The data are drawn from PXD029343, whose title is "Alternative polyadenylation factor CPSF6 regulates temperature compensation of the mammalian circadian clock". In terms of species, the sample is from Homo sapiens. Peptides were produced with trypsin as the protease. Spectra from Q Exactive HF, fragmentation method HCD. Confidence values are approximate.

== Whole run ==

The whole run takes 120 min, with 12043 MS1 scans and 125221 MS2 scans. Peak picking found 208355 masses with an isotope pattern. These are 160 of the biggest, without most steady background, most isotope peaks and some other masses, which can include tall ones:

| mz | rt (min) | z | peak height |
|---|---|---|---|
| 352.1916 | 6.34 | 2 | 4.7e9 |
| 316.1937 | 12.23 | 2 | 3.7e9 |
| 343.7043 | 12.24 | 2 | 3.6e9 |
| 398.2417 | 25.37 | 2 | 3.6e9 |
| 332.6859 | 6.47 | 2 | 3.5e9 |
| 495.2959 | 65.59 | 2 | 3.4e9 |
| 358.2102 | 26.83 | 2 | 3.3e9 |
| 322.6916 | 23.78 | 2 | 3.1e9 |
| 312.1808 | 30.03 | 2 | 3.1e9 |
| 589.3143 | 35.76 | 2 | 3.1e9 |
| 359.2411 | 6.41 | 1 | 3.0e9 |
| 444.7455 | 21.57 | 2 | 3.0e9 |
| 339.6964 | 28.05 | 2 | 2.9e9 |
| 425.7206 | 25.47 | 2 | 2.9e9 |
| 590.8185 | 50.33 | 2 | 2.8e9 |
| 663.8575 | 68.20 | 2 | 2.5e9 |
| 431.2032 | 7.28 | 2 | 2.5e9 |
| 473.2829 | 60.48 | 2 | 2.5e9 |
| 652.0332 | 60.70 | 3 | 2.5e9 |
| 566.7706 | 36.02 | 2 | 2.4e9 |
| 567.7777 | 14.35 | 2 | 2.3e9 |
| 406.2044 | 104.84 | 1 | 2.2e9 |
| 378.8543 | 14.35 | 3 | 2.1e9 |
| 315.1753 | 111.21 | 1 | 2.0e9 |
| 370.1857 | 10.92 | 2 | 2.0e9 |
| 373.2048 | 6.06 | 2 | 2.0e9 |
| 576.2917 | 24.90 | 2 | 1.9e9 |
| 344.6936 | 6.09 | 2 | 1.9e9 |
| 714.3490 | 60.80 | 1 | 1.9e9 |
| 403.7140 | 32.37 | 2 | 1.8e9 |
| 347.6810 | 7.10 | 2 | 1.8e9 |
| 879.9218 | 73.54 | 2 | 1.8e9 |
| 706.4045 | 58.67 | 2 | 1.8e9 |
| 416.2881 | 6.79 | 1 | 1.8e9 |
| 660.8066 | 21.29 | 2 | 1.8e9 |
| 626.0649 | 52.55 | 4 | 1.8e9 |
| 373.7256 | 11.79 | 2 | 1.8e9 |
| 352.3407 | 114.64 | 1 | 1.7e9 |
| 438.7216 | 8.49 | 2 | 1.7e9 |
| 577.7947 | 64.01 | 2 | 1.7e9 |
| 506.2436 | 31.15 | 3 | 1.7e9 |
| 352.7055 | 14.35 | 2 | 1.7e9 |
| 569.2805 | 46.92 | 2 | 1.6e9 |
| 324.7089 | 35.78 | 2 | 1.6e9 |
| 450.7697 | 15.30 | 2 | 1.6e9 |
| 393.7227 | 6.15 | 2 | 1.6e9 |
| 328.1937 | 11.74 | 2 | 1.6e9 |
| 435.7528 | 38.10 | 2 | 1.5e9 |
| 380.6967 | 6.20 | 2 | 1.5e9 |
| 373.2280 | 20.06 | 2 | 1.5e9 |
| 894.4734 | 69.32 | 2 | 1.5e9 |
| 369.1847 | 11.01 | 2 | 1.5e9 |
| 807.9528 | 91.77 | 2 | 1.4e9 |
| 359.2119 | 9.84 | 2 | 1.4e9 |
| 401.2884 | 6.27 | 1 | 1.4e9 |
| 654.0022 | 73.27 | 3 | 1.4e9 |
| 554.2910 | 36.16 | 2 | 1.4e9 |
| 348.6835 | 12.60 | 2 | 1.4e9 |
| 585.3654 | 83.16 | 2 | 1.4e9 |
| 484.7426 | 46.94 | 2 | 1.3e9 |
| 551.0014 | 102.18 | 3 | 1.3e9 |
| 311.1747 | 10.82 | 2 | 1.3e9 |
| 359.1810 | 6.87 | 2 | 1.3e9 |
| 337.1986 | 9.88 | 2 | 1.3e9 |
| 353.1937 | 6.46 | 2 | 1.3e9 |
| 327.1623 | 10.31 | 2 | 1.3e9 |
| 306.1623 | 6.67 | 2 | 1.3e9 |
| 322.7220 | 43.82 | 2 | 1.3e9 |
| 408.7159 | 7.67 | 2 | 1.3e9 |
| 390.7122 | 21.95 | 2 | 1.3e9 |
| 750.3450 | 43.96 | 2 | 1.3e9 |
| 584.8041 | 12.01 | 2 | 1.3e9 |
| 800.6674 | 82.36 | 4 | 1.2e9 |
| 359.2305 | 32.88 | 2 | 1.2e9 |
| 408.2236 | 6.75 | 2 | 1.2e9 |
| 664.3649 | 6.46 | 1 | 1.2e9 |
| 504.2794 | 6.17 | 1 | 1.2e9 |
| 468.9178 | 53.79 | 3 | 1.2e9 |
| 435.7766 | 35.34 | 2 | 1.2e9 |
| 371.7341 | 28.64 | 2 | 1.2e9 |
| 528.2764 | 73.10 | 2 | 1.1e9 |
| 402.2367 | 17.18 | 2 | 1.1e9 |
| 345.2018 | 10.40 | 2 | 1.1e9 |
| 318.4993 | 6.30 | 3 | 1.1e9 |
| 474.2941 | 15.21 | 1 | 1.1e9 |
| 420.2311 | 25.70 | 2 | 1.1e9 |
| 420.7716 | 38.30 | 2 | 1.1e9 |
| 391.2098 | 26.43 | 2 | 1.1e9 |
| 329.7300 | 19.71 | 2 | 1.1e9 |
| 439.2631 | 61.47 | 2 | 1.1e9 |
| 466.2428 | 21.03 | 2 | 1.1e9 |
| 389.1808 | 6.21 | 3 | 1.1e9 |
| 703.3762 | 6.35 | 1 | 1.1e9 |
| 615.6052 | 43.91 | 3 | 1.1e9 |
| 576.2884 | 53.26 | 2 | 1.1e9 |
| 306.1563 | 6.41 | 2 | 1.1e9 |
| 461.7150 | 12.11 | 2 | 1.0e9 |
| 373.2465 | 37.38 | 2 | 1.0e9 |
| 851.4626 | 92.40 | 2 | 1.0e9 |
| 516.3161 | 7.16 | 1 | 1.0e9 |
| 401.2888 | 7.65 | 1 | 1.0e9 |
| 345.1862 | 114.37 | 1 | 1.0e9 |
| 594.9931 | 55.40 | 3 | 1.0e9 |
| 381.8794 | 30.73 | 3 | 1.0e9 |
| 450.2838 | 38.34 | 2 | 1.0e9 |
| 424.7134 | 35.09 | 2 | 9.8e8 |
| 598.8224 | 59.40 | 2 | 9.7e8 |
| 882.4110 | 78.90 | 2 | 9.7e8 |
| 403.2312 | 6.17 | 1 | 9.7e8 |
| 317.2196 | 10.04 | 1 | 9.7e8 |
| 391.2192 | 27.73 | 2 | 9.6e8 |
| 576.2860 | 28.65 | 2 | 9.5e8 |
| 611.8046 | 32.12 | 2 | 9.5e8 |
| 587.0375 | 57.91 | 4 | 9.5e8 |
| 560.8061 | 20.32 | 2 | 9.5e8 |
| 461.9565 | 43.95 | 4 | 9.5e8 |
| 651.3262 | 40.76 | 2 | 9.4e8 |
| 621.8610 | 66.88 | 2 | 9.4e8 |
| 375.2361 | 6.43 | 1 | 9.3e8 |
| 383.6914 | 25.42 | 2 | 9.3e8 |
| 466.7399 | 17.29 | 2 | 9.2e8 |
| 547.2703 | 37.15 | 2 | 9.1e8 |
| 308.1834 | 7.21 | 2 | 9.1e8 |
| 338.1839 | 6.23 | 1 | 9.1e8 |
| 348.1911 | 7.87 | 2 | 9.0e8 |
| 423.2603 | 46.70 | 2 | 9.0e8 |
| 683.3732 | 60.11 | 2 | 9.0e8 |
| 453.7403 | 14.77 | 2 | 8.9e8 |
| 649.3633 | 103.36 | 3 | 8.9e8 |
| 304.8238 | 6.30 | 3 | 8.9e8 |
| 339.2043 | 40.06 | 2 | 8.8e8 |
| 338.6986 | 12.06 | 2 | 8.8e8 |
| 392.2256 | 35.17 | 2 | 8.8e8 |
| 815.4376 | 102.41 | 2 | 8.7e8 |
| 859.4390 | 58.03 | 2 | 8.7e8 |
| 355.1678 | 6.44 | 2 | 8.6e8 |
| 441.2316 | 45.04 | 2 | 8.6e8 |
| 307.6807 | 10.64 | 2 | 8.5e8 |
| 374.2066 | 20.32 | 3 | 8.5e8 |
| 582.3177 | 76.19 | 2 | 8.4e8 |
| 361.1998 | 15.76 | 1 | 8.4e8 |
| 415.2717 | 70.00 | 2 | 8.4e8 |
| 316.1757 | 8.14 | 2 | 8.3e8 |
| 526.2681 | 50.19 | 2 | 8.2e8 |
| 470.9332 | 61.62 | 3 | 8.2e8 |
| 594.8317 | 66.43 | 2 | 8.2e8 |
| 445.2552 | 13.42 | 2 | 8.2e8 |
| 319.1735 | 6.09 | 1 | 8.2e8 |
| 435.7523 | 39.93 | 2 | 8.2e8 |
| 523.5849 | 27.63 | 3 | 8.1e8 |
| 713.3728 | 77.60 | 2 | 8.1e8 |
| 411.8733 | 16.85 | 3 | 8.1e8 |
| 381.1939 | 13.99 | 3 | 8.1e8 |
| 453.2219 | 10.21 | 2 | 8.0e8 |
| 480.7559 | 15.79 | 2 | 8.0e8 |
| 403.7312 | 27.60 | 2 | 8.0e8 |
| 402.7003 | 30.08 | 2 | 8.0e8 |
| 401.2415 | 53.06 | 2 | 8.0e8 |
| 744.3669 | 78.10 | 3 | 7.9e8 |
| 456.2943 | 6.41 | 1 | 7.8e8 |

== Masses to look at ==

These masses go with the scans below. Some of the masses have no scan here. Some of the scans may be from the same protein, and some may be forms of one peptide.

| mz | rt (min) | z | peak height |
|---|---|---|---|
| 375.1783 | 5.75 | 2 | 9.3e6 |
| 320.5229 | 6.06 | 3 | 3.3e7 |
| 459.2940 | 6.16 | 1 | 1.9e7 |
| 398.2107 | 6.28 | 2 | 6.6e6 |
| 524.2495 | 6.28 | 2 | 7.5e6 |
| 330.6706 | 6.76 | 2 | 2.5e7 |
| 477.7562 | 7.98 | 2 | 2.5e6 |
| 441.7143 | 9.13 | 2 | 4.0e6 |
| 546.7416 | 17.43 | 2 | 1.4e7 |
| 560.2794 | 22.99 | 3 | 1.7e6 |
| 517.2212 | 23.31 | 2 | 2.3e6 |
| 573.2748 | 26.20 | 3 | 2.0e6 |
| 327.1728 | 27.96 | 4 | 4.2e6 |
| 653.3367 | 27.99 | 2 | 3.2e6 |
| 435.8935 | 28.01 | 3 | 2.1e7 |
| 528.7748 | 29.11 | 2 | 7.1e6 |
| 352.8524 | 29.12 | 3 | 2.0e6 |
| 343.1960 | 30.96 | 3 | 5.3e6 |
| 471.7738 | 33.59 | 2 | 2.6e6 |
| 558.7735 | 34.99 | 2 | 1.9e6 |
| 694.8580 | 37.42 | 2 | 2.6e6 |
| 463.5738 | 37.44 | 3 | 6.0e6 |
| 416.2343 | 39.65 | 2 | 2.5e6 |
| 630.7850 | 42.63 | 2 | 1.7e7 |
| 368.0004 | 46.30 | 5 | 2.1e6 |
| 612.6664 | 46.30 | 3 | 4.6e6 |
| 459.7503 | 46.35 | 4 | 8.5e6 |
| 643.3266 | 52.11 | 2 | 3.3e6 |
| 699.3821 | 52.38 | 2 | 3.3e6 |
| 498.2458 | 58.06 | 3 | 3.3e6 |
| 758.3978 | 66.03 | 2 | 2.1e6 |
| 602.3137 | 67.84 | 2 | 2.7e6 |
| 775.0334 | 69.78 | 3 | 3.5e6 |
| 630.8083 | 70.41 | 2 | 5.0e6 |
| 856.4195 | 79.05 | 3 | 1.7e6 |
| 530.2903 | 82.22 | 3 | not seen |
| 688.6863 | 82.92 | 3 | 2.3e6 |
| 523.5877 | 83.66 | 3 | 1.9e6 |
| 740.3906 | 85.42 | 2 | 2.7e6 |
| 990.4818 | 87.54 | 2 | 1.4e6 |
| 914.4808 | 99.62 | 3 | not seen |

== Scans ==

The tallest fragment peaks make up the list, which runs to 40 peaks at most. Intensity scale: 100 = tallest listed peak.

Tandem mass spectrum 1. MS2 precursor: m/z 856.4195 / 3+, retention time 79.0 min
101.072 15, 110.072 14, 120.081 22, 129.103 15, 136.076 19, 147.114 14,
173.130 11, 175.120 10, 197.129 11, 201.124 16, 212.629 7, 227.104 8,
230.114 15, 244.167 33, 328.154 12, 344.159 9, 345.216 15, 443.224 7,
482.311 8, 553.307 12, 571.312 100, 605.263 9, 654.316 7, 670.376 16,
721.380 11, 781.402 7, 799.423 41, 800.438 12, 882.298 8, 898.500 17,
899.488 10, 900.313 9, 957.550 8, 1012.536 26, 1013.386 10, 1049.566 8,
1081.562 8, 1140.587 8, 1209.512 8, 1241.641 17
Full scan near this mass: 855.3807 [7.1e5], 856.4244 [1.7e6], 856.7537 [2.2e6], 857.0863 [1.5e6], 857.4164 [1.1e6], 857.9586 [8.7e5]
Annotated peaks:
immonium Q: 101.072
y1-H2O: 129.103
y1: 147.114
internal-TV-CO: 173.130
internal-VP: 197.129
internal-TV: 201.124
internal-PE: 227.104
internal-QT: 230.114
y2: 244.167
internal-PET: 328.154
internal-TQN: 344.159
y3: 345.216
internal-VTQN: 443.224
y5-H2O: 553.307
y5: 571.312
y6: 670.376
y13^2: 721.380
y7-H2O: 781.402
y7: 799.423
b8-H2O: 882.298
y8: 898.500
b8: 900.313
y9: 1012.536
b9: 1013.386
y10: 1140.587
b11-H2O: 1209.512
y11: 1241.641
Peptide: DSSSM(+15.99)M(+15.99)QTLLTVTQNVEVPETPK (prob. 99%)

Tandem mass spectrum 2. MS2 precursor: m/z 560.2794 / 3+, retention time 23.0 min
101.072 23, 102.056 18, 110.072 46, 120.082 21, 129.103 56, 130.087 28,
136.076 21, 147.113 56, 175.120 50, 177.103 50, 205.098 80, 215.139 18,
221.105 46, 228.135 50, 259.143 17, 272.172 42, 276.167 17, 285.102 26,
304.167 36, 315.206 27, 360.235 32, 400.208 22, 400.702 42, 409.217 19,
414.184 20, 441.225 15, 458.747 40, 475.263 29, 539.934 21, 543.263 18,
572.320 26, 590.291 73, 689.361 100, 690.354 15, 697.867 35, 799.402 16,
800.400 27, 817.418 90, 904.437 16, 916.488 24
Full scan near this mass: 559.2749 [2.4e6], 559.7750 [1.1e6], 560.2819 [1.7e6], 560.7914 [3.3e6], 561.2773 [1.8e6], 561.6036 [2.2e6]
Annotated peaks:
immonium E: 102.056
immonium H: 110.072
y1-H2O: 129.103
y1-NH3: 130.087
y1: 147.113
b2-CH4SO: 221.105
y5-H2O^2: 228.135
b2: 285.102
y3: 315.206
y14-NH3^2: 689.361
y14^2: 697.867
Peptide: M(+15.99)HPSLSHSEALASPAK (prob. 60%)
Probably co-isolated: GFVQVDDGRK [z=2] - b2 205.098, b3 304.167, y3 360.235, y4 475.263, y5 590.291, y7 817.418, y8 916.488

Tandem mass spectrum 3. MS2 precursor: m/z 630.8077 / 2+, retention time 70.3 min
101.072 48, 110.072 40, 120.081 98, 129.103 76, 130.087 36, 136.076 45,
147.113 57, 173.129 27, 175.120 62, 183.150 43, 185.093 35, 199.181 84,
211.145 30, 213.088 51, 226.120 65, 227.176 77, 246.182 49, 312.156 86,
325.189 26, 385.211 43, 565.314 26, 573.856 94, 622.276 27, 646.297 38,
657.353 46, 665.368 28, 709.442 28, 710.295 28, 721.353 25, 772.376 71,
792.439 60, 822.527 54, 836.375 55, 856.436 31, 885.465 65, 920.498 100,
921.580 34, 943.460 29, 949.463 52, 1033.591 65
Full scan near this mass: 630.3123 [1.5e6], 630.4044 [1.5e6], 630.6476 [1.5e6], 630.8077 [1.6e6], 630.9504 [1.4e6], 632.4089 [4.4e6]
Annotated peaks:
y1: 175.120
a2: 185.093
b2: 213.088
b3: 312.156
y4: 622.276
y5-CH4SO: 657.353
y5: 721.353
y6-CH4SO: 772.376
y6: 836.375
y7-CH4SO: 885.465
y7: 949.463
Peptide: DPVLDVWNM(+15.99)R (prob. 99%)

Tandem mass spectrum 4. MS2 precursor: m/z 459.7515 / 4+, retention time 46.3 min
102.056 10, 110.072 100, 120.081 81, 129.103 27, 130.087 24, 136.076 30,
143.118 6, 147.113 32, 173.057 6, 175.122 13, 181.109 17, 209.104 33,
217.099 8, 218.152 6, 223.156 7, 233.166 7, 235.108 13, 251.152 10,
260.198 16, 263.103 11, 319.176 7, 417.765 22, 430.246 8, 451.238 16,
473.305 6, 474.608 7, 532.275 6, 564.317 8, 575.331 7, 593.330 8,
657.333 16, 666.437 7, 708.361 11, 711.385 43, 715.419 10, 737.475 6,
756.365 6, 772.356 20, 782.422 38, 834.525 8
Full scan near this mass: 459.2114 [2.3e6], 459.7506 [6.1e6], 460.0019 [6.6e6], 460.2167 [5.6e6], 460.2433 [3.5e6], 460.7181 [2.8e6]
Annotated peaks:
immonium E: 102.056
immonium H: 110.072
y1-H2O: 129.103
y1-NH3: 130.087
y1: 147.113
b2: 173.057
y2: 260.198
y8^2: 417.765
y13^3: 474.608
internal-PAGHLV: 575.331
y6: 666.437
y7: 737.475
y8: 834.525
Peptide: DGELHIAEHPAGHLVLK (prob. 90%)

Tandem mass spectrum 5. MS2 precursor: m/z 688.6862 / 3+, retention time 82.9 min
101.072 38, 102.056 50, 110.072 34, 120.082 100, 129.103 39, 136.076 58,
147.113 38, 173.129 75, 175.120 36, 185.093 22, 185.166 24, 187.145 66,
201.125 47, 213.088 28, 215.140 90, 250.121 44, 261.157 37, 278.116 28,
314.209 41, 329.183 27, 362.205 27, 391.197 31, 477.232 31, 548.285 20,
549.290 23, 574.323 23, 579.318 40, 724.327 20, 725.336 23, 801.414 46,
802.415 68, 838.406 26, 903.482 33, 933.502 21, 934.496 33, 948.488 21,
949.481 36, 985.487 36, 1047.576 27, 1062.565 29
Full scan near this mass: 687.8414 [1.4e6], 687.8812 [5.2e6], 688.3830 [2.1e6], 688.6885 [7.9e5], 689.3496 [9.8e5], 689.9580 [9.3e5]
Annotated peaks:
a1: 102.056
y1-H2O: 129.103
y1: 147.113
b2-H2O: 213.088
y2: 261.157
y5: 574.323
y8: 903.482
Peptide: ETEGGTVLTATTSELEAINK (prob. 60%)

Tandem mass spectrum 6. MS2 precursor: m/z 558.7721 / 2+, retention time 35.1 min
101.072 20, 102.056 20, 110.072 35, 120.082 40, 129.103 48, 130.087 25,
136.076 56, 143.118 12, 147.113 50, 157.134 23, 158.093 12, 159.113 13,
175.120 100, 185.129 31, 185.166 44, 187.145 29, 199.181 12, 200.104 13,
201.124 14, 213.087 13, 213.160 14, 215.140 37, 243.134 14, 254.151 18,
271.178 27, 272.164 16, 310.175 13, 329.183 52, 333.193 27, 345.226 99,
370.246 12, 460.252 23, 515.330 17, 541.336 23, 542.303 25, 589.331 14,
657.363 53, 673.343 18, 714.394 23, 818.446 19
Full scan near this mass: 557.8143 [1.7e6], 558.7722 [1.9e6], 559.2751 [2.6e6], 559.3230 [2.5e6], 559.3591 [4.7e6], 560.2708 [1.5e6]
Annotated peaks:
a1: 102.056
y1-H2O: 129.103
y1-NH3: 130.087
y1: 147.113
y6^2: 329.183
y2: 333.193
y6: 657.363
y7: 714.394
Peptide: EGDTGGPAVWK (prob. 90%)

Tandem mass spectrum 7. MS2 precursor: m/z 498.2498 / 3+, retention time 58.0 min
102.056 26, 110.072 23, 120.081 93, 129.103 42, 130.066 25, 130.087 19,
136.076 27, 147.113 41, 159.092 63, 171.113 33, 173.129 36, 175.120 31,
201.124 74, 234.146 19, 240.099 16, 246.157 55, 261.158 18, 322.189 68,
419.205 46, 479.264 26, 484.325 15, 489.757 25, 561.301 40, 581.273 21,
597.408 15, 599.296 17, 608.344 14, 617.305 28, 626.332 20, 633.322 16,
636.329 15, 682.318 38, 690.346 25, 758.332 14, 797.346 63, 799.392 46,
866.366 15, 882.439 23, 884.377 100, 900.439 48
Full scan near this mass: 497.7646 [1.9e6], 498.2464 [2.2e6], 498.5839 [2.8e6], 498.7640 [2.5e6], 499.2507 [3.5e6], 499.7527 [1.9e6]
Annotated peaks:
immonium E: 102.056
immonium F: 120.081
immonium W: 159.092
y1: 175.120
y2: 246.157
b3: 419.205
y5: 561.301
b5-H2O: 599.296
b5: 617.305
y6: 690.346
Peptide: RFDPTWESLDAR (prob. 99%)

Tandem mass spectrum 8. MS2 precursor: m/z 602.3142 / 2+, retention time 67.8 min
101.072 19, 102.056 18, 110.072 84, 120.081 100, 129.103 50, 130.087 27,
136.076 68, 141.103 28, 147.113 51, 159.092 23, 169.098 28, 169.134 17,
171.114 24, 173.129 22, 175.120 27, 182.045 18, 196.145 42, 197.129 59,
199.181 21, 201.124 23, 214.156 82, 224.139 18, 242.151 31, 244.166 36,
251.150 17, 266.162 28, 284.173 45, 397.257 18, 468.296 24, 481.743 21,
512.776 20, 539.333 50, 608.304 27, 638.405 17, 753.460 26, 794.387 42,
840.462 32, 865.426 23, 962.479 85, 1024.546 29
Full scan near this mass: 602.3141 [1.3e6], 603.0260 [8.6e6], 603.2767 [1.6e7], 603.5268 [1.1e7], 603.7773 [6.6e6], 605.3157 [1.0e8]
Annotated peaks:
a1: 101.072
immonium F: 120.081
y1-H2O: 129.103
y1-NH3: 130.087
internal-PA-CO: 141.103
y1: 147.113
immonium W: 159.092
internal-PA: 169.098
y2-NH3: 201.124
a2: 214.156
b2-H2O: 224.139
b2: 242.151
y8^2: 481.743
y5: 608.304
y6: 794.387
y7: 865.426
y8: 962.479
Peptide: QLPAWFDQAK (prob. 99%)

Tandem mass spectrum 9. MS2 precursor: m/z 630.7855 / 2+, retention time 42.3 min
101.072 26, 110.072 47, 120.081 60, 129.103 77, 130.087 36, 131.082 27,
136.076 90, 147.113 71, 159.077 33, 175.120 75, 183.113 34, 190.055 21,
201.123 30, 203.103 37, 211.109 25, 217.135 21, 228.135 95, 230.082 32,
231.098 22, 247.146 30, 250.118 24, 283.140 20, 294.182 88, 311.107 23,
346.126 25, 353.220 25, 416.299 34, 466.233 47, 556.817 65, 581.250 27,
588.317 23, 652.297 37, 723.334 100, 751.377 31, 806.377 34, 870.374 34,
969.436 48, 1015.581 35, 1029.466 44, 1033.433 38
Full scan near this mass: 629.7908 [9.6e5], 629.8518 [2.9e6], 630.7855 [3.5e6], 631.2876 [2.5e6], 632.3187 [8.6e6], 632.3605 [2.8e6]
Annotated peaks:
immonium F: 120.081
y1-H2O: 129.103
y1-NH3: 130.087
immonium Y: 136.076
y1: 147.113
b2-NH3: 211.109
b2: 228.135
y2: 294.182
internal-YM(+15.99): 311.107
y4: 466.233
y6: 652.297
y7: 723.334
y8: 870.374
y9-CH4SO: 969.436
y9: 1033.433
Peptide: INYM(+15.99)AADGDFK (prob. 99%)

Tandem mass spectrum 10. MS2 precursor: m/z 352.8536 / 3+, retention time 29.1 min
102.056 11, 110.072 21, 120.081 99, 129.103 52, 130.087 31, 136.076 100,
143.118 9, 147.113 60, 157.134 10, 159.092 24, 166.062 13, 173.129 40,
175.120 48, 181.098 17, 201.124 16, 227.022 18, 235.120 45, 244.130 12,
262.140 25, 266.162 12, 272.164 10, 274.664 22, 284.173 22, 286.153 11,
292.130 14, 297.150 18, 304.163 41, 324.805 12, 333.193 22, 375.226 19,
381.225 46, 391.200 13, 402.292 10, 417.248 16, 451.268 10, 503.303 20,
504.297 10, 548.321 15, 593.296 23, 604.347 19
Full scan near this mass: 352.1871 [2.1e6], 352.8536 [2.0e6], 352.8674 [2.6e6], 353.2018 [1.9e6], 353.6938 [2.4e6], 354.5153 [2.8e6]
Annotated peaks:
immonium F: 120.081
y1-H2O: 129.103
y1-NH3: 130.087
immonium Y: 136.076
y1: 147.113
b2: 244.130
y2: 262.140
y3: 375.226
Peptide: KDQYFLDK (prob. 95%)

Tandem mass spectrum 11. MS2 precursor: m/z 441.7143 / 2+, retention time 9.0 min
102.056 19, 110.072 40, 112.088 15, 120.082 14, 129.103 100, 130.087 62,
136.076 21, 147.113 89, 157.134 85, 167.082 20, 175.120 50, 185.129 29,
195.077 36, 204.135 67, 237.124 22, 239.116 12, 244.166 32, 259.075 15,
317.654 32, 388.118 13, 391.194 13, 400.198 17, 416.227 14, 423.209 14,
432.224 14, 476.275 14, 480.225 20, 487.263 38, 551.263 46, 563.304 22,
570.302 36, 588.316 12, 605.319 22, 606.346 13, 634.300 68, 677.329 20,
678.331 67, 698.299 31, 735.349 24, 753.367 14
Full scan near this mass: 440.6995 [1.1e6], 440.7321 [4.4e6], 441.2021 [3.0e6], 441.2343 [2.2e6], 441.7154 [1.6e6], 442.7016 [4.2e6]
Annotated peaks:
immonium R-NH3: 112.088
a2: 157.134
y1: 175.120
b2: 185.129
y4-CH4SO: 416.227
y4: 480.225
y5-CH4SO: 487.263
y5: 551.263
y6-CH4SO: 634.300
y6: 698.299
Peptide: ALM(+15.99)ASM(+15.99)AR (prob. 99%)

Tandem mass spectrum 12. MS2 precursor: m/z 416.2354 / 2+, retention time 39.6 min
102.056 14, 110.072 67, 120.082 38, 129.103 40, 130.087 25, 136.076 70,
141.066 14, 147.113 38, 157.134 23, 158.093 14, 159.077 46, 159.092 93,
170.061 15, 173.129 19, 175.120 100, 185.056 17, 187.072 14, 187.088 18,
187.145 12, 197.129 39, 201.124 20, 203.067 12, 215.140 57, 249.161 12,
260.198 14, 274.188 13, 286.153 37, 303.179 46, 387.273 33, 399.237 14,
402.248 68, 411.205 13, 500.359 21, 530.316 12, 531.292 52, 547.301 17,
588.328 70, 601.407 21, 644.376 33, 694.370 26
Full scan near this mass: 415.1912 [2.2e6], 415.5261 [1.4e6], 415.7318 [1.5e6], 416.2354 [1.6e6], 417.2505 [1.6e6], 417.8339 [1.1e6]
Annotated peaks:
y1-NH3: 158.093
y1: 175.120
a2: 203.067
y2: 274.188
y3: 387.273
y4: 500.359
y5: 601.407
Peptide: DDTLLVR (prob. 95%)

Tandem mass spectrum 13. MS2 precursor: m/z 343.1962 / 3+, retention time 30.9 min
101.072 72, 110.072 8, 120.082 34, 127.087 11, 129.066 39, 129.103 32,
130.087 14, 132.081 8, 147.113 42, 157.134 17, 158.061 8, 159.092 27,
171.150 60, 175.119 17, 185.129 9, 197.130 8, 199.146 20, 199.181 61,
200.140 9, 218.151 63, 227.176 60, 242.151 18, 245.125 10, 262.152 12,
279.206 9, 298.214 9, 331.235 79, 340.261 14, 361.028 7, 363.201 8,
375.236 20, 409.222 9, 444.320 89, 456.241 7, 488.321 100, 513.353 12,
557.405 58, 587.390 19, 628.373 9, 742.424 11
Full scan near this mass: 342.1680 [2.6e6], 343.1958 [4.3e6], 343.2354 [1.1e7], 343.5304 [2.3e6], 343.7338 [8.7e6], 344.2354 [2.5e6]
Annotated peaks:
y1-H2O: 129.103
y1-NH3: 130.087
y1: 147.113
immonium W: 159.092
y6-NH3^2: 363.201
y7-NH3^2: 456.241
y4: 513.353
y5: 628.373
y6: 742.424
Peptide: VWNDLRPK (prob. 90%)

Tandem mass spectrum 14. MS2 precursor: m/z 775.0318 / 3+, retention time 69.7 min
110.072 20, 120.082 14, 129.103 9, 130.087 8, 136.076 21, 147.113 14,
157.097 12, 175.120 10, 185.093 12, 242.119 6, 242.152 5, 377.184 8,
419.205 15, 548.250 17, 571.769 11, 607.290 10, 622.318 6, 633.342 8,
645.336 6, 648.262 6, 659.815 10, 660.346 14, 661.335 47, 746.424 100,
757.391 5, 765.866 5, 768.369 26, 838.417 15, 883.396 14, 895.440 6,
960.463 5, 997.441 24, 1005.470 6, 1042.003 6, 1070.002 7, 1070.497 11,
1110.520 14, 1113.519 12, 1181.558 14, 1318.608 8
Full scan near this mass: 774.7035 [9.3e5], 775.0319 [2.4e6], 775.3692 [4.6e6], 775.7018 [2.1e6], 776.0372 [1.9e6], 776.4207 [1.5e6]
Annotated peaks:
immonium F: 120.082
y1-H2O: 129.103
y1-NH3: 130.087
immonium Y: 136.076
y1: 147.113
b2: 242.152
y19^2: 1005.470
Peptide: IQAASEAGEGPFSETYTFSTTK isolated at M+1 (prob. 40%); alternatively GPGASGEQPEPGEAAAGGAAEEARR isolated at M+1 (prob. 5%)

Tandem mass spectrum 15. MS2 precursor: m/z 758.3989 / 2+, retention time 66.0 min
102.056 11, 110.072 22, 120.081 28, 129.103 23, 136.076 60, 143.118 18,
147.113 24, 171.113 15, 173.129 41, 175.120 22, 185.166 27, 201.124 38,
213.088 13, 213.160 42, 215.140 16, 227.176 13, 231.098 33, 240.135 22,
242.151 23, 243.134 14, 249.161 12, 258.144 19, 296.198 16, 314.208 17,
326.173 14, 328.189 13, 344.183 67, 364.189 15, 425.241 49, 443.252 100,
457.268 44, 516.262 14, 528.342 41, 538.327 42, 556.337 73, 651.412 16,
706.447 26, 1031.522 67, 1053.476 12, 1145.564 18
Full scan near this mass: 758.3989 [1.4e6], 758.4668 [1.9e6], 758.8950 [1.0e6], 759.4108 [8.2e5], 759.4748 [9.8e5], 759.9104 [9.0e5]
Annotated peaks:
immonium E: 102.056
y1-H2O: 129.103
a2: 143.118
y1: 147.113
b2: 171.113
b3-H2O: 240.135
b3: 258.144
internal-ISL-H2O: 296.198
internal-ISL: 314.208
y8^2: 516.262
y8: 1031.522
y9: 1145.564
Peptide: GISLNPEQW(+15.99)SQLK (prob. 35%)

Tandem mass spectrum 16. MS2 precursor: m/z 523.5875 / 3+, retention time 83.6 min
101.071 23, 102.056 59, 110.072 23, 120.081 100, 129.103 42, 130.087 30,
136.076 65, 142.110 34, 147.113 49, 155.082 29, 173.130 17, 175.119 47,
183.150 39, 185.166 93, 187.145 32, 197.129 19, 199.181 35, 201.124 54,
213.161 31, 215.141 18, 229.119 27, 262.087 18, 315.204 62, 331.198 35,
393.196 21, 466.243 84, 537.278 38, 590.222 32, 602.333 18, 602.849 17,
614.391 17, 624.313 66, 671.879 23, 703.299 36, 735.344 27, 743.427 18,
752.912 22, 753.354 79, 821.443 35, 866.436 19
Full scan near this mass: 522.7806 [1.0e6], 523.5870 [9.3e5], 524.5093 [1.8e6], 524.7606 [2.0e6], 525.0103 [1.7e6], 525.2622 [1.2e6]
Annotated peaks:
immonium E: 102.056
immonium F: 120.081
y1: 175.119
y4: 466.243
y5: 537.278
b5: 590.222
y6: 624.313
b6: 703.299
y7-H2O: 735.344
y7: 753.354
y8: 866.436
Peptide: NDVM(+15.99)NLLESAGFSR (prob. 99%)

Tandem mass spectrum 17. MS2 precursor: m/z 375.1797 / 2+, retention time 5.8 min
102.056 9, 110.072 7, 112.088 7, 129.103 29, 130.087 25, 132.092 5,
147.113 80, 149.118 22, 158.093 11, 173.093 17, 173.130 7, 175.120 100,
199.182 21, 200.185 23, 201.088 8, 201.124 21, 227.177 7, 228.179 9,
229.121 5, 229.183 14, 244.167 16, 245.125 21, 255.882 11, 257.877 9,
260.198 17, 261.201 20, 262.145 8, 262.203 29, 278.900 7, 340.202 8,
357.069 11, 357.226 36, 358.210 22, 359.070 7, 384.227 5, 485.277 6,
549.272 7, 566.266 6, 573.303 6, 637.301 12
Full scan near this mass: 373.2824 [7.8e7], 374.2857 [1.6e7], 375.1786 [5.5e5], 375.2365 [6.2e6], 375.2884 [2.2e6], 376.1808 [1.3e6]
Annotated peaks:
immonium E: 102.056
y1-H2O: 129.103
y1-NH3: 130.087
y1: 147.113
a2: 173.093
b2: 201.088
y2: 244.167
y4-H2O: 384.227
y5: 549.272
Peptide: AEM(+15.99)GTPK (prob. 95%)

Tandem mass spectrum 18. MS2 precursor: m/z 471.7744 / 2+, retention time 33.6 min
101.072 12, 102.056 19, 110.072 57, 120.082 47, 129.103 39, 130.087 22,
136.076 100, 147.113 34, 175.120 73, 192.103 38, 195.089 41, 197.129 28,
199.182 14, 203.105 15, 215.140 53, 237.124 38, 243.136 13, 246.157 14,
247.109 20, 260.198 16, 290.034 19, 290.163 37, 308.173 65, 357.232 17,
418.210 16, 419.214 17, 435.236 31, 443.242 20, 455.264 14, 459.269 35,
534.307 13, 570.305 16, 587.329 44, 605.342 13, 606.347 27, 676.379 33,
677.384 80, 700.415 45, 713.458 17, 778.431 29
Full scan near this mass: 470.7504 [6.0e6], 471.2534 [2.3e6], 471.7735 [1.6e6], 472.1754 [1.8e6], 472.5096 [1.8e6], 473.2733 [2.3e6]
Annotated peaks:
immonium Q: 101.072
a1: 102.056
y1: 175.120
a2: 215.140
b2: 243.136
y2: 246.157
internal-LQNV: 455.264
y4: 459.269
y5-NH3: 570.305
y5: 587.329
y6: 700.415
Peptide: EILQNVAR (prob. 99%)
Probably co-isolated: YTAAVPYR [z=2] - y3 435.236, y4 534.307, y5 605.342, y6 676.379

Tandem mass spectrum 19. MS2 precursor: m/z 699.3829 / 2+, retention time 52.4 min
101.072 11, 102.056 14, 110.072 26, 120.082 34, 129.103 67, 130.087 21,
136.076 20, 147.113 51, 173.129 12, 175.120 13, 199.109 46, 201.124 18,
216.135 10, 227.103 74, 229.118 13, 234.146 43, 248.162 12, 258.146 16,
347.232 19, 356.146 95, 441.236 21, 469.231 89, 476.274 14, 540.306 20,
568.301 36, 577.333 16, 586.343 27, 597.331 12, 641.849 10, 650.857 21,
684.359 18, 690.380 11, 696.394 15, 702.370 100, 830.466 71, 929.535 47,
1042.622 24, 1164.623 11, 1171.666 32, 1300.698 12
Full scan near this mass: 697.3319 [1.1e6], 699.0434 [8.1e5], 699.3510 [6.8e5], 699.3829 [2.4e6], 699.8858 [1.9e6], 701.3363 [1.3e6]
Annotated peaks:
a1: 101.072
immonium E: 102.056
immonium H: 110.072
y1-H2O: 129.103
y1-NH3: 130.087
y1: 147.113
y2-H2O: 216.135
y2: 234.146
y3: 347.232
y6: 684.359
p-H2O^2: 690.380
b10: 1164.623
Peptide: QVEQTKEHALSK (prob. 75%)

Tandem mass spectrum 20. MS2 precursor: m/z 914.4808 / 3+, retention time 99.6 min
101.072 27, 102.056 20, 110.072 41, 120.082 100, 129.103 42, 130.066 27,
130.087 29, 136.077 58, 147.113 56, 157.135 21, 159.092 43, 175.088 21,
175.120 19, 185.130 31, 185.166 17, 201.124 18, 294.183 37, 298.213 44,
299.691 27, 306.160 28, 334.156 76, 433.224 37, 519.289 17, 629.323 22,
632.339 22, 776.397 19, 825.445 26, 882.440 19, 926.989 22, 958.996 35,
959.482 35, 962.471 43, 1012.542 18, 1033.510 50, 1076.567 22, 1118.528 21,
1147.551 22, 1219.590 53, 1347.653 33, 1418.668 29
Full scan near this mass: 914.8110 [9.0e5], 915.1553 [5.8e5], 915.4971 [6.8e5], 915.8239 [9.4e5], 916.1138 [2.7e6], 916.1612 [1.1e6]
Annotated peaks:
immonium H: 110.072
immonium F: 120.082
y1-H2O: 129.103
y1-NH3: 130.087
y1: 147.113
internal-LA-CO: 157.135
immonium W: 159.092
internal-LA: 185.130
y2: 294.183
a2: 306.160
b2: 334.156
b3: 433.224
b11^2: 632.339
b7: 825.445
y8: 882.440
y18-CH4SO^2: 926.989
y18^2: 958.996
b21^2: 1118.528
y11: 1147.551
y13-H2O: 1347.653
Peptide: FWVLAAHPNLNLFAAGHDGGM(+15.99)IVFK (prob. 90%)

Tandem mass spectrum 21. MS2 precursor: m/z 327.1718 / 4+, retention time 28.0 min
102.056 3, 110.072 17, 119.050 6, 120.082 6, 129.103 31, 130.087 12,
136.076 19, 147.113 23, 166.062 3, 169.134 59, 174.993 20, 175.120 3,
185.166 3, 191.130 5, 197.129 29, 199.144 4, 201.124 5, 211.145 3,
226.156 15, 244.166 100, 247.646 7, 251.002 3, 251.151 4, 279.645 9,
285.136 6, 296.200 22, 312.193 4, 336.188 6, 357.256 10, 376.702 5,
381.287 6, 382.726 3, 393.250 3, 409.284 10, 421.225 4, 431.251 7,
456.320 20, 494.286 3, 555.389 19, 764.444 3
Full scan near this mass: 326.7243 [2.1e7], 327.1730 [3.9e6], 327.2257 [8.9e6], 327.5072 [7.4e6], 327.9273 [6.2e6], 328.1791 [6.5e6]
Annotated peaks:
immonium E: 102.056
immonium H: 110.072
immonium Y: 136.076
y1: 175.120
y4-CH4SO^2: 247.646
y4^2: 279.645
y5^2: 336.188
y3: 421.225
y4-CH4SO: 494.286
Peptide: KYDEVLHM(+15.99)VR (prob. 90%)

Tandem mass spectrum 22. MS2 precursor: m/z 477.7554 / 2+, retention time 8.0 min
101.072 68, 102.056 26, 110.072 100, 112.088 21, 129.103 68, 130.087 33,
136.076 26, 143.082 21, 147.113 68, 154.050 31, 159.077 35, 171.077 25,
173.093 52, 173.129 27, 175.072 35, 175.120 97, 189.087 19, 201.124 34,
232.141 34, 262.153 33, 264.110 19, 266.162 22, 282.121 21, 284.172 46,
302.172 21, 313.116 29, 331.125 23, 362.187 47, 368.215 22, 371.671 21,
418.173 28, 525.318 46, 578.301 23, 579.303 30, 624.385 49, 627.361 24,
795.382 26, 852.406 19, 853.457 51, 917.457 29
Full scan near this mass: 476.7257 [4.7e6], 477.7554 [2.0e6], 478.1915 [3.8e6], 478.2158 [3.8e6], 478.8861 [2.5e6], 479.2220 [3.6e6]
Annotated peaks:
immonium Q: 101.072
immonium H: 110.072
y1-H2O: 129.103
y1-NH3: 130.087
y1: 147.113
a2: 175.072
y2-H2O: 266.162
y2: 284.172
b3-H2O: 313.116
b3: 331.125
y6-NH3^2: 368.215
y4: 525.318
y5: 624.385
Peptide: DSQVLQHK (prob. 99%)

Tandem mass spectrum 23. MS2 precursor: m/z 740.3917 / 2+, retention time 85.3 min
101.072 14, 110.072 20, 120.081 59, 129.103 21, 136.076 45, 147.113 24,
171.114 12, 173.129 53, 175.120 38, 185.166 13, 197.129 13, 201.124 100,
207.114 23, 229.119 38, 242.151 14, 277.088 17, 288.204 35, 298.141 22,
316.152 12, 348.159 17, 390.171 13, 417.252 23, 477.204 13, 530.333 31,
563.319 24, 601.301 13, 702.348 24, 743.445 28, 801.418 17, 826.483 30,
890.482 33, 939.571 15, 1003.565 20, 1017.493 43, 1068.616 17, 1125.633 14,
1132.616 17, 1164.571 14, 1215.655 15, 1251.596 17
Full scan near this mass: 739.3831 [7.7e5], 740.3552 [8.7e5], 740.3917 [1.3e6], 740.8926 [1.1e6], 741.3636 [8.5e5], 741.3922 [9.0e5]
Annotated peaks:
a2: 173.129
y1: 175.120
b2: 201.124
internal-M(+15.99)E: 277.088
y2: 288.204
b3: 348.159
internal-IM(+15.99)E: 390.171
y3: 417.252
b4: 477.204
y4: 530.333
y6: 743.445
y7-CH4SO: 826.483
y7: 890.482
y8-CH4SO: 939.571
y8: 1003.565
y9-CH4SO: 1068.616
y9: 1132.616
Peptide: SIM(+15.99)ELM(+15.99)NVLELR (prob. 90%)
Probably co-isolated: DLSFSEVTSYGFK [z=2] - y1 147.113, b2 229.119, b3 316.152, y5 601.301, y6 702.348, y7 801.418, y9 1017.493, y10 1164.571, y11 1251.596

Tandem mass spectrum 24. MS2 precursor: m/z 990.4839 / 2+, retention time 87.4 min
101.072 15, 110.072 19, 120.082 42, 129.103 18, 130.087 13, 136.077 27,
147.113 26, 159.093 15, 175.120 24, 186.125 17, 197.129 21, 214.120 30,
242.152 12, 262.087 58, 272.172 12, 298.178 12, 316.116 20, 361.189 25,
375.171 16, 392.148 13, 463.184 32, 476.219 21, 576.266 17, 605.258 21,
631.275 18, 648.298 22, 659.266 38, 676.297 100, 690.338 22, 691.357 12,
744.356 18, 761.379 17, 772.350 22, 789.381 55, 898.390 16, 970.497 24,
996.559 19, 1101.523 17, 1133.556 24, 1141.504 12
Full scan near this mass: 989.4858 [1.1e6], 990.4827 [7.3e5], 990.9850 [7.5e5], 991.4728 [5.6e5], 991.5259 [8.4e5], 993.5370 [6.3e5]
Annotated peaks:
immonium Q: 101.072
immonium F: 120.082
y1-H2O: 129.103
y1-NH3: 130.087
immonium Y: 136.077
y1: 147.113
b2: 262.087
b3: 375.171
b4: 476.219
b5: 605.258
y12-NH3^2: 744.356
y8: 970.497
y9: 1133.556
Peptide: NM(+15.99)LTEELYGNTFQLYK (prob. 90%)

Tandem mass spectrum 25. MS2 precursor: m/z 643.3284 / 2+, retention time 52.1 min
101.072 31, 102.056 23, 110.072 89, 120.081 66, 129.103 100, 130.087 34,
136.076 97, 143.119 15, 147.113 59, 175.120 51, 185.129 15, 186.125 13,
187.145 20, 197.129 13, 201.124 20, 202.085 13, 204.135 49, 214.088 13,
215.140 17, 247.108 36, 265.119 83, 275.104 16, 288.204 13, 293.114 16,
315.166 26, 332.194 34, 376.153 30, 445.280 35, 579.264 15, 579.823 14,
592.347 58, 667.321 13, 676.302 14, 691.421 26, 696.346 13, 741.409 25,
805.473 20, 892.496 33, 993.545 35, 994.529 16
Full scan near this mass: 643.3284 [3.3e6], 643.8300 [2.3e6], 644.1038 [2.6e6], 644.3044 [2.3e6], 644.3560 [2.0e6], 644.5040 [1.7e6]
Annotated peaks:
immonium Q: 101.072
a1: 102.056
immonium F: 120.081
y1-H2O: 129.103
y1-NH3: 130.087
immonium Y: 136.076
y1: 147.113
y2-H2O: 186.125
internal-SN: 202.085
y2: 204.135
a2: 265.119
b2-H2O: 275.104
b2: 293.114
y3-NH3: 315.166
y3: 332.194
b3-H2O: 376.153
y4: 445.280
y5: 592.347
b6-H2O: 676.302
y6: 691.421
y7: 805.473
y8: 892.496
y9: 993.545
Peptide: EYTSNVFLQGK (prob. 99%)

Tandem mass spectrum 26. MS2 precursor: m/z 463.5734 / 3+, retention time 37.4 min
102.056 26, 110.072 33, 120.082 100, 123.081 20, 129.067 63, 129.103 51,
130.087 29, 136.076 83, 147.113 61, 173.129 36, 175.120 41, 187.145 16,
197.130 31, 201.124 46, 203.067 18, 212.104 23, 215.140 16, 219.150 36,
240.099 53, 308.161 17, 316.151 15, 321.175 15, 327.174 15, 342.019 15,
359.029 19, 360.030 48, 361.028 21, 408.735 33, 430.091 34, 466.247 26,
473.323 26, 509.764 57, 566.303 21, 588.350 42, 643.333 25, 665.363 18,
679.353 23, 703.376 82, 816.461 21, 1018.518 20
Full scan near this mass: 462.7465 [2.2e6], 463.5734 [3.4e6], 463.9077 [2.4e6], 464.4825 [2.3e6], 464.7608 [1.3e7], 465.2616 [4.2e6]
Annotated peaks:
a1: 102.056
y1-H2O: 129.103
y1-NH3: 130.087
y1: 147.113
b2-H2O: 240.099
internal-ISD: 316.151
y7^2: 408.735
y8^2: 466.247
y4: 473.323
y9^2: 509.764
y10^2: 566.303
y5: 588.350
y6: 703.376
y7: 816.461
y9: 1018.518
Peptide: EQISDIDDAVRK (prob. 99%)

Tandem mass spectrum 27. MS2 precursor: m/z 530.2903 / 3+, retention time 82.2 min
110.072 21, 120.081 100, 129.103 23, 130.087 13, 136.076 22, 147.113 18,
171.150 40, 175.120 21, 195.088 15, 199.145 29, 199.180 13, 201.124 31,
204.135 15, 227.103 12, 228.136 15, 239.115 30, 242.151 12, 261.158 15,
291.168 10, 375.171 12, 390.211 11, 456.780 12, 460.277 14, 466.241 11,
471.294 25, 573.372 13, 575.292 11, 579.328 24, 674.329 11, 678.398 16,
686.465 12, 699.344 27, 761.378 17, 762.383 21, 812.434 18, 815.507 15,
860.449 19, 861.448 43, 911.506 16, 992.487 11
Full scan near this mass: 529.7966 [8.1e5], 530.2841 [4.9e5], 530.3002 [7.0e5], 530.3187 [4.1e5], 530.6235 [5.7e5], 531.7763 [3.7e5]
Annotated peaks:
immonium F: 120.081
y1-H2O: 129.103
y1-NH3: 130.087
y1: 147.113
y2: 261.158
b3: 375.171
y4: 471.294
Peptide: M(+15.99)NLPGEVTFLPLNK (prob. 90%)

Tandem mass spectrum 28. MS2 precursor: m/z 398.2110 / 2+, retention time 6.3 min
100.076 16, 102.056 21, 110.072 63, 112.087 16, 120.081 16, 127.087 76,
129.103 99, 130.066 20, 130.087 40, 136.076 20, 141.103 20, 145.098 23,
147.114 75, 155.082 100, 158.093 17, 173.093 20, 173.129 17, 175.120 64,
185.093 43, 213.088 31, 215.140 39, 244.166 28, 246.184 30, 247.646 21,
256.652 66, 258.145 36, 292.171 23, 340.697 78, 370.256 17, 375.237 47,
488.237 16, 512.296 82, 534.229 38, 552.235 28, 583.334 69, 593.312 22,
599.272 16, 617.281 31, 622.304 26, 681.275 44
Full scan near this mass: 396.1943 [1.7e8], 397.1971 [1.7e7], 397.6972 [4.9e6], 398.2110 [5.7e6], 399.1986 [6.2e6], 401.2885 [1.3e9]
Annotated peaks:
immonium H: 110.072
immonium R-NH3: 112.087
y1-NH3: 158.093
y1: 175.120
a2: 185.093
b2: 213.088
y4-H2O^2: 247.646
y4^2: 256.652
y5^2: 292.171
y6^2: 340.697
y3: 375.237
y4: 512.296
y5: 583.334
Peptide: DPAHTVR (prob. 99%)

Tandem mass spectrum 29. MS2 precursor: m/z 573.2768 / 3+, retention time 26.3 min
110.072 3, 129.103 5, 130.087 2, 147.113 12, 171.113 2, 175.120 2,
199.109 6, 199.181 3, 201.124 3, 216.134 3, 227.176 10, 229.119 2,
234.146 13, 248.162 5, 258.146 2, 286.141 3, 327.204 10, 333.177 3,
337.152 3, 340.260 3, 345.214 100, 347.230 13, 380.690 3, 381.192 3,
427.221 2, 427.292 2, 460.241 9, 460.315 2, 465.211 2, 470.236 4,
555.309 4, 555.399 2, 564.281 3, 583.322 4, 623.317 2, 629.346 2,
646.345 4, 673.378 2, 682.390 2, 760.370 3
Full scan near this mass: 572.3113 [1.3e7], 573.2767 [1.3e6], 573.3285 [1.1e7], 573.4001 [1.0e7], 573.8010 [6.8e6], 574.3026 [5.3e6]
Annotated peaks:
y1-H2O: 129.103
y1-NH3: 130.087
y1: 147.113
y2: 248.162
y4-H2O: 460.241
y6: 646.345
Peptide: QNADPQAVTM(+15.99)PATETK (prob. 60%)

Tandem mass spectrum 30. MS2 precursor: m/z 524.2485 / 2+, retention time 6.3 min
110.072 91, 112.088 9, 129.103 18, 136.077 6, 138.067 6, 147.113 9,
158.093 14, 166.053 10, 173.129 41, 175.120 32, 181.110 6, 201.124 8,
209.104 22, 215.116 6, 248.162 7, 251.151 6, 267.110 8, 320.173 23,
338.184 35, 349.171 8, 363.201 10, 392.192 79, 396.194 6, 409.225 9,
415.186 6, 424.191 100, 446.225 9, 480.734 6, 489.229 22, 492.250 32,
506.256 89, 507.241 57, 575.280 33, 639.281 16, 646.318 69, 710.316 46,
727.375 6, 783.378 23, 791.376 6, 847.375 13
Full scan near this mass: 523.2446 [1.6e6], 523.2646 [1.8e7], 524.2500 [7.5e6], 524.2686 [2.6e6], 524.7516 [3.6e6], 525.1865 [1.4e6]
Annotated peaks:
immonium H: 110.072
immonium R-NH3: 112.088
y1-NH3: 158.093
a2: 173.129
y1: 175.120
internal-HA-CO: 181.110
b2: 201.124
internal-HA: 209.104
internal-LH: 251.151
b3-H2O: 320.173
b3: 338.184
y3: 363.201
y7-CH4SO^2: 392.192
b4: 409.225
y7-H2O^2: 415.186
y7^2: 424.191
y8^2: 480.734
p-CH4SO^2: 492.250
y5-CH4SO: 575.280
y5: 639.281
y6-CH4SO: 646.318
y6: 710.316
y7-CH4SO: 783.378
y7: 847.375
Peptide: SLHAM(+15.99)ESTR (prob. 99%)

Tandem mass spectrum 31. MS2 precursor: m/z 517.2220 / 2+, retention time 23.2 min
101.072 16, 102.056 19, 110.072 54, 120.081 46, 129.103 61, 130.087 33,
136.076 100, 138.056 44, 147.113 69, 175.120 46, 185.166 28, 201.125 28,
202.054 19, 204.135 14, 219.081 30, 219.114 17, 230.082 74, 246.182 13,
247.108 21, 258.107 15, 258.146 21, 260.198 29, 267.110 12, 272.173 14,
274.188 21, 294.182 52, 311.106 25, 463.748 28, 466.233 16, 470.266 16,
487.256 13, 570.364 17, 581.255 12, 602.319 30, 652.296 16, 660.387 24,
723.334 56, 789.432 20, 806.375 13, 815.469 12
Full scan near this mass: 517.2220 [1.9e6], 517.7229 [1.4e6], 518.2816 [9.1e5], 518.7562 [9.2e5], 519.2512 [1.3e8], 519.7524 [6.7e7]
Against scan 9, the neutral mass is about 227.13 Da lighter. The peaks in common include scan 9's y1, y2, y4, y6 and y7.
Annotated peaks:
immonium F: 120.081
y1-H2O: 129.103
y1-NH3: 130.087
immonium Y: 136.076
y1: 147.113
b2-CH4SO: 247.108
internal-AAD: 258.107
y2: 294.182
b2: 311.106
y4: 466.233
y5: 581.255
y6: 652.296
y7: 723.334
y8-CH4SO: 806.375
Peptide: YM(+15.99)AADGDFK (prob. 99%)

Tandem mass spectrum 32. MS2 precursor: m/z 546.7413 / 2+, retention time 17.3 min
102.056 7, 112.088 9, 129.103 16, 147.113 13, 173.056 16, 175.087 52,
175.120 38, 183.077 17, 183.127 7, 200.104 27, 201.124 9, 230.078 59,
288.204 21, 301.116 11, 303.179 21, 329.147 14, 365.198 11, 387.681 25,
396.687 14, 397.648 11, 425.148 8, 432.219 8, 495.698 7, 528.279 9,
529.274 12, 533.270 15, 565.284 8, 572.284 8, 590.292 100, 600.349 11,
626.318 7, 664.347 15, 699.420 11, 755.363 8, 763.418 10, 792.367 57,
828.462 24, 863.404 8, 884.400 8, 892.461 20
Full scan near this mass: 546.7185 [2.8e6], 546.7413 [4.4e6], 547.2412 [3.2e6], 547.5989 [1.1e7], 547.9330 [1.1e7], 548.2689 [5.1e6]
Annotated peaks:
immonium E: 102.056
immonium R-NH3: 112.088
b2: 173.056
y1: 175.120
b3: 230.078
b4: 301.116
y2: 303.179
y6-H2O^2: 387.681
y6^2: 396.687
y3: 432.219
y4: 533.270
y5-H2O: 572.284
y5: 590.292
y6: 792.367
y7: 863.404
Peptide: DGGAW(+15.99)GTEQR (prob. 90%)

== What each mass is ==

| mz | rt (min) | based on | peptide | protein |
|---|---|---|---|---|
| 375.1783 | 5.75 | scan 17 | AEM(+15.99)GTPK | EXOSC7 |
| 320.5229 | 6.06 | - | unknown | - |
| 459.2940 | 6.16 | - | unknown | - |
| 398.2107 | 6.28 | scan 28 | DPAHTVR | PUM3 |
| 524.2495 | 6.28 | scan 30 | SLHAM(+15.99)ESTR | SMC3 |
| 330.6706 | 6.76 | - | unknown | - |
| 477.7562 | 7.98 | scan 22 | DSQVLQHK | RICTOR |
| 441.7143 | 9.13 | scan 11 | ALM(+15.99)ASM(+15.99)AR | MAGED2 |
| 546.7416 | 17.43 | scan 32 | DGGAW(+15.99)GTEQR | LGALS1 |
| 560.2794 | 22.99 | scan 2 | M(+15.99)HPSLSHSEALASPAK (uncertain) | RICTOR, if the peptide is right |
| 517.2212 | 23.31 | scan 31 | YM(+15.99)AADGDFK | LGALS1 |
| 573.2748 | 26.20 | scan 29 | QNADPQAVTM(+15.99)PATETK (uncertain) | MAGED2, if the peptide is right |
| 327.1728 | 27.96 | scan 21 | KYDEVLHM(+15.99)VR | COPA |
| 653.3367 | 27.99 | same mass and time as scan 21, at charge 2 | KYDEVLHM(+15.99)VR | COPA |
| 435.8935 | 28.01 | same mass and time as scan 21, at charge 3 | KYDEVLHM(+15.99)VR | COPA |
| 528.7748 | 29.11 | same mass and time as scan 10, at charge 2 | KDQYFLDK | SMC3 |
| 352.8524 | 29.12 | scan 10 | KDQYFLDK | SMC3 |
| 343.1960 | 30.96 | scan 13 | VWNDLRPK | SNX8 |
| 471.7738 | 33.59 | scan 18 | EILQNVAR | RICTOR |
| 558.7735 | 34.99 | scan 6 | EGDTGGPAVWK | IRF9 |
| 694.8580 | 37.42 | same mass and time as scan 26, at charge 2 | EQISDIDDAVRK | SUB1 |
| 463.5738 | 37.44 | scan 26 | EQISDIDDAVRK | SUB1 |
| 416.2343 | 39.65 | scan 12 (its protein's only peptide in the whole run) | DDTLLVR | TRAF6 (rests on one peptide) |
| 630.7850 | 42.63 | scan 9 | INYM(+15.99)AADGDFK | LGALS1 |
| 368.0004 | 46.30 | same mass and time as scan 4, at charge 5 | DGELHIAEHPAGHLVLK | PUM3 |
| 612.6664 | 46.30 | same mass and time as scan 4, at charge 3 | DGELHIAEHPAGHLVLK | PUM3 |
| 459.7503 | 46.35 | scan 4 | DGELHIAEHPAGHLVLK | PUM3 |
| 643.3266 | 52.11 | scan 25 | EYTSNVFLQGK | MGME1 |
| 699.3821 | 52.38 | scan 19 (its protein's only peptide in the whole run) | QVEQTKEHALSK (uncertain) | ODF2, if the peptide is right (rests on one peptide) |
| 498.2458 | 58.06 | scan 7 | RFDPTWESLDAR | FUCA2 |
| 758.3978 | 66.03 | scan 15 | GISLNPEQW(+15.99)SQLK (only a guess) | SUB1, if the peptide is right |
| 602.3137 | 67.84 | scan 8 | QLPAWFDQAK | FUCA2 |
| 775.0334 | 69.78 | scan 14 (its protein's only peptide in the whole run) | IQAASEAGEGPFSETYTFSTTK isolated at M+1 (only a guess) | FNDC3B, if the peptide is right (rests on one peptide) |
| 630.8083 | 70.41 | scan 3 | DPVLDVWNM(+15.99)R | NDUFB11 |
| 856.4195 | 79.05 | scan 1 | DSSSM(+15.99)M(+15.99)QTLLTVTQNVEVPETPK | MAGED2 |
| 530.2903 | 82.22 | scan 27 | M(+15.99)NLPGEVTFLPLNK | SMC3 |
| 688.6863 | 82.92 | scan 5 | ETEGGTVLTATTSELEAINK (uncertain) | SMC3, if the peptide is right |
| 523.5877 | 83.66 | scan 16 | NDVM(+15.99)NLLESAGFSR | SMC3 |
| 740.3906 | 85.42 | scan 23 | SIM(+15.99)ELM(+15.99)NVLELR | SMC3 |
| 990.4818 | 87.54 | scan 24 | NM(+15.99)LTEELYGNTFQLYK | PUM3 |
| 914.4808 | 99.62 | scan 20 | FWVLAAHPNLNLFAAGHDGGM(+15.99)IVFK | COPA |

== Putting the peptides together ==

- Scans 1 and 11: 2 peptides of Melanoma-associated antigen D2 (MAGED2, Q9UNF1). These scans cover residues 22-44 and 208-215 of its 606 residues. Scan 29 may belong here too.
- Scans 4, 24 and 28: 3 peptides of Pumilio homolog 3 (PUM3, Q15397). These scans cover residues 269-284, 450-456 and 543-559 of its 648 residues.
- Scans 7 and 8: 2 peptides of Plasma alpha-L-fucosidase (FUCA2, Q9BTY2). These scans cover residues 33-54 of its 467 residues.
- Scans 9, 31 and 32: 3 peptides of Galectin-1 (LGALS1, P09382). These scans cover residues 65-74 and 118-128 of its 135 residues.
- Scans 10, 16, 23, 27 and 30: 5 peptides of Structural maintenance of chromosomes protein 3 (SMC3, Q9UQE7). These scans cover residues 106-113, 119-132, 579-592, 766-774 and 1013-1024 of its 1217 residues. Scan 5 may belong here too.
- Scans 18 and 22: 2 peptides of Rapamycin-insensitive companion of mTOR (RICTOR, Q6R327). These scans cover residues 40-47 and 534-541 of its 1708 residues. Scan 2 may belong here too.
- Scans 20 and 21: 2 peptides of Coatomer subunit alpha (COPA, P53621). These scans cover residues 294-318 and 607-616 of its 1224 residues.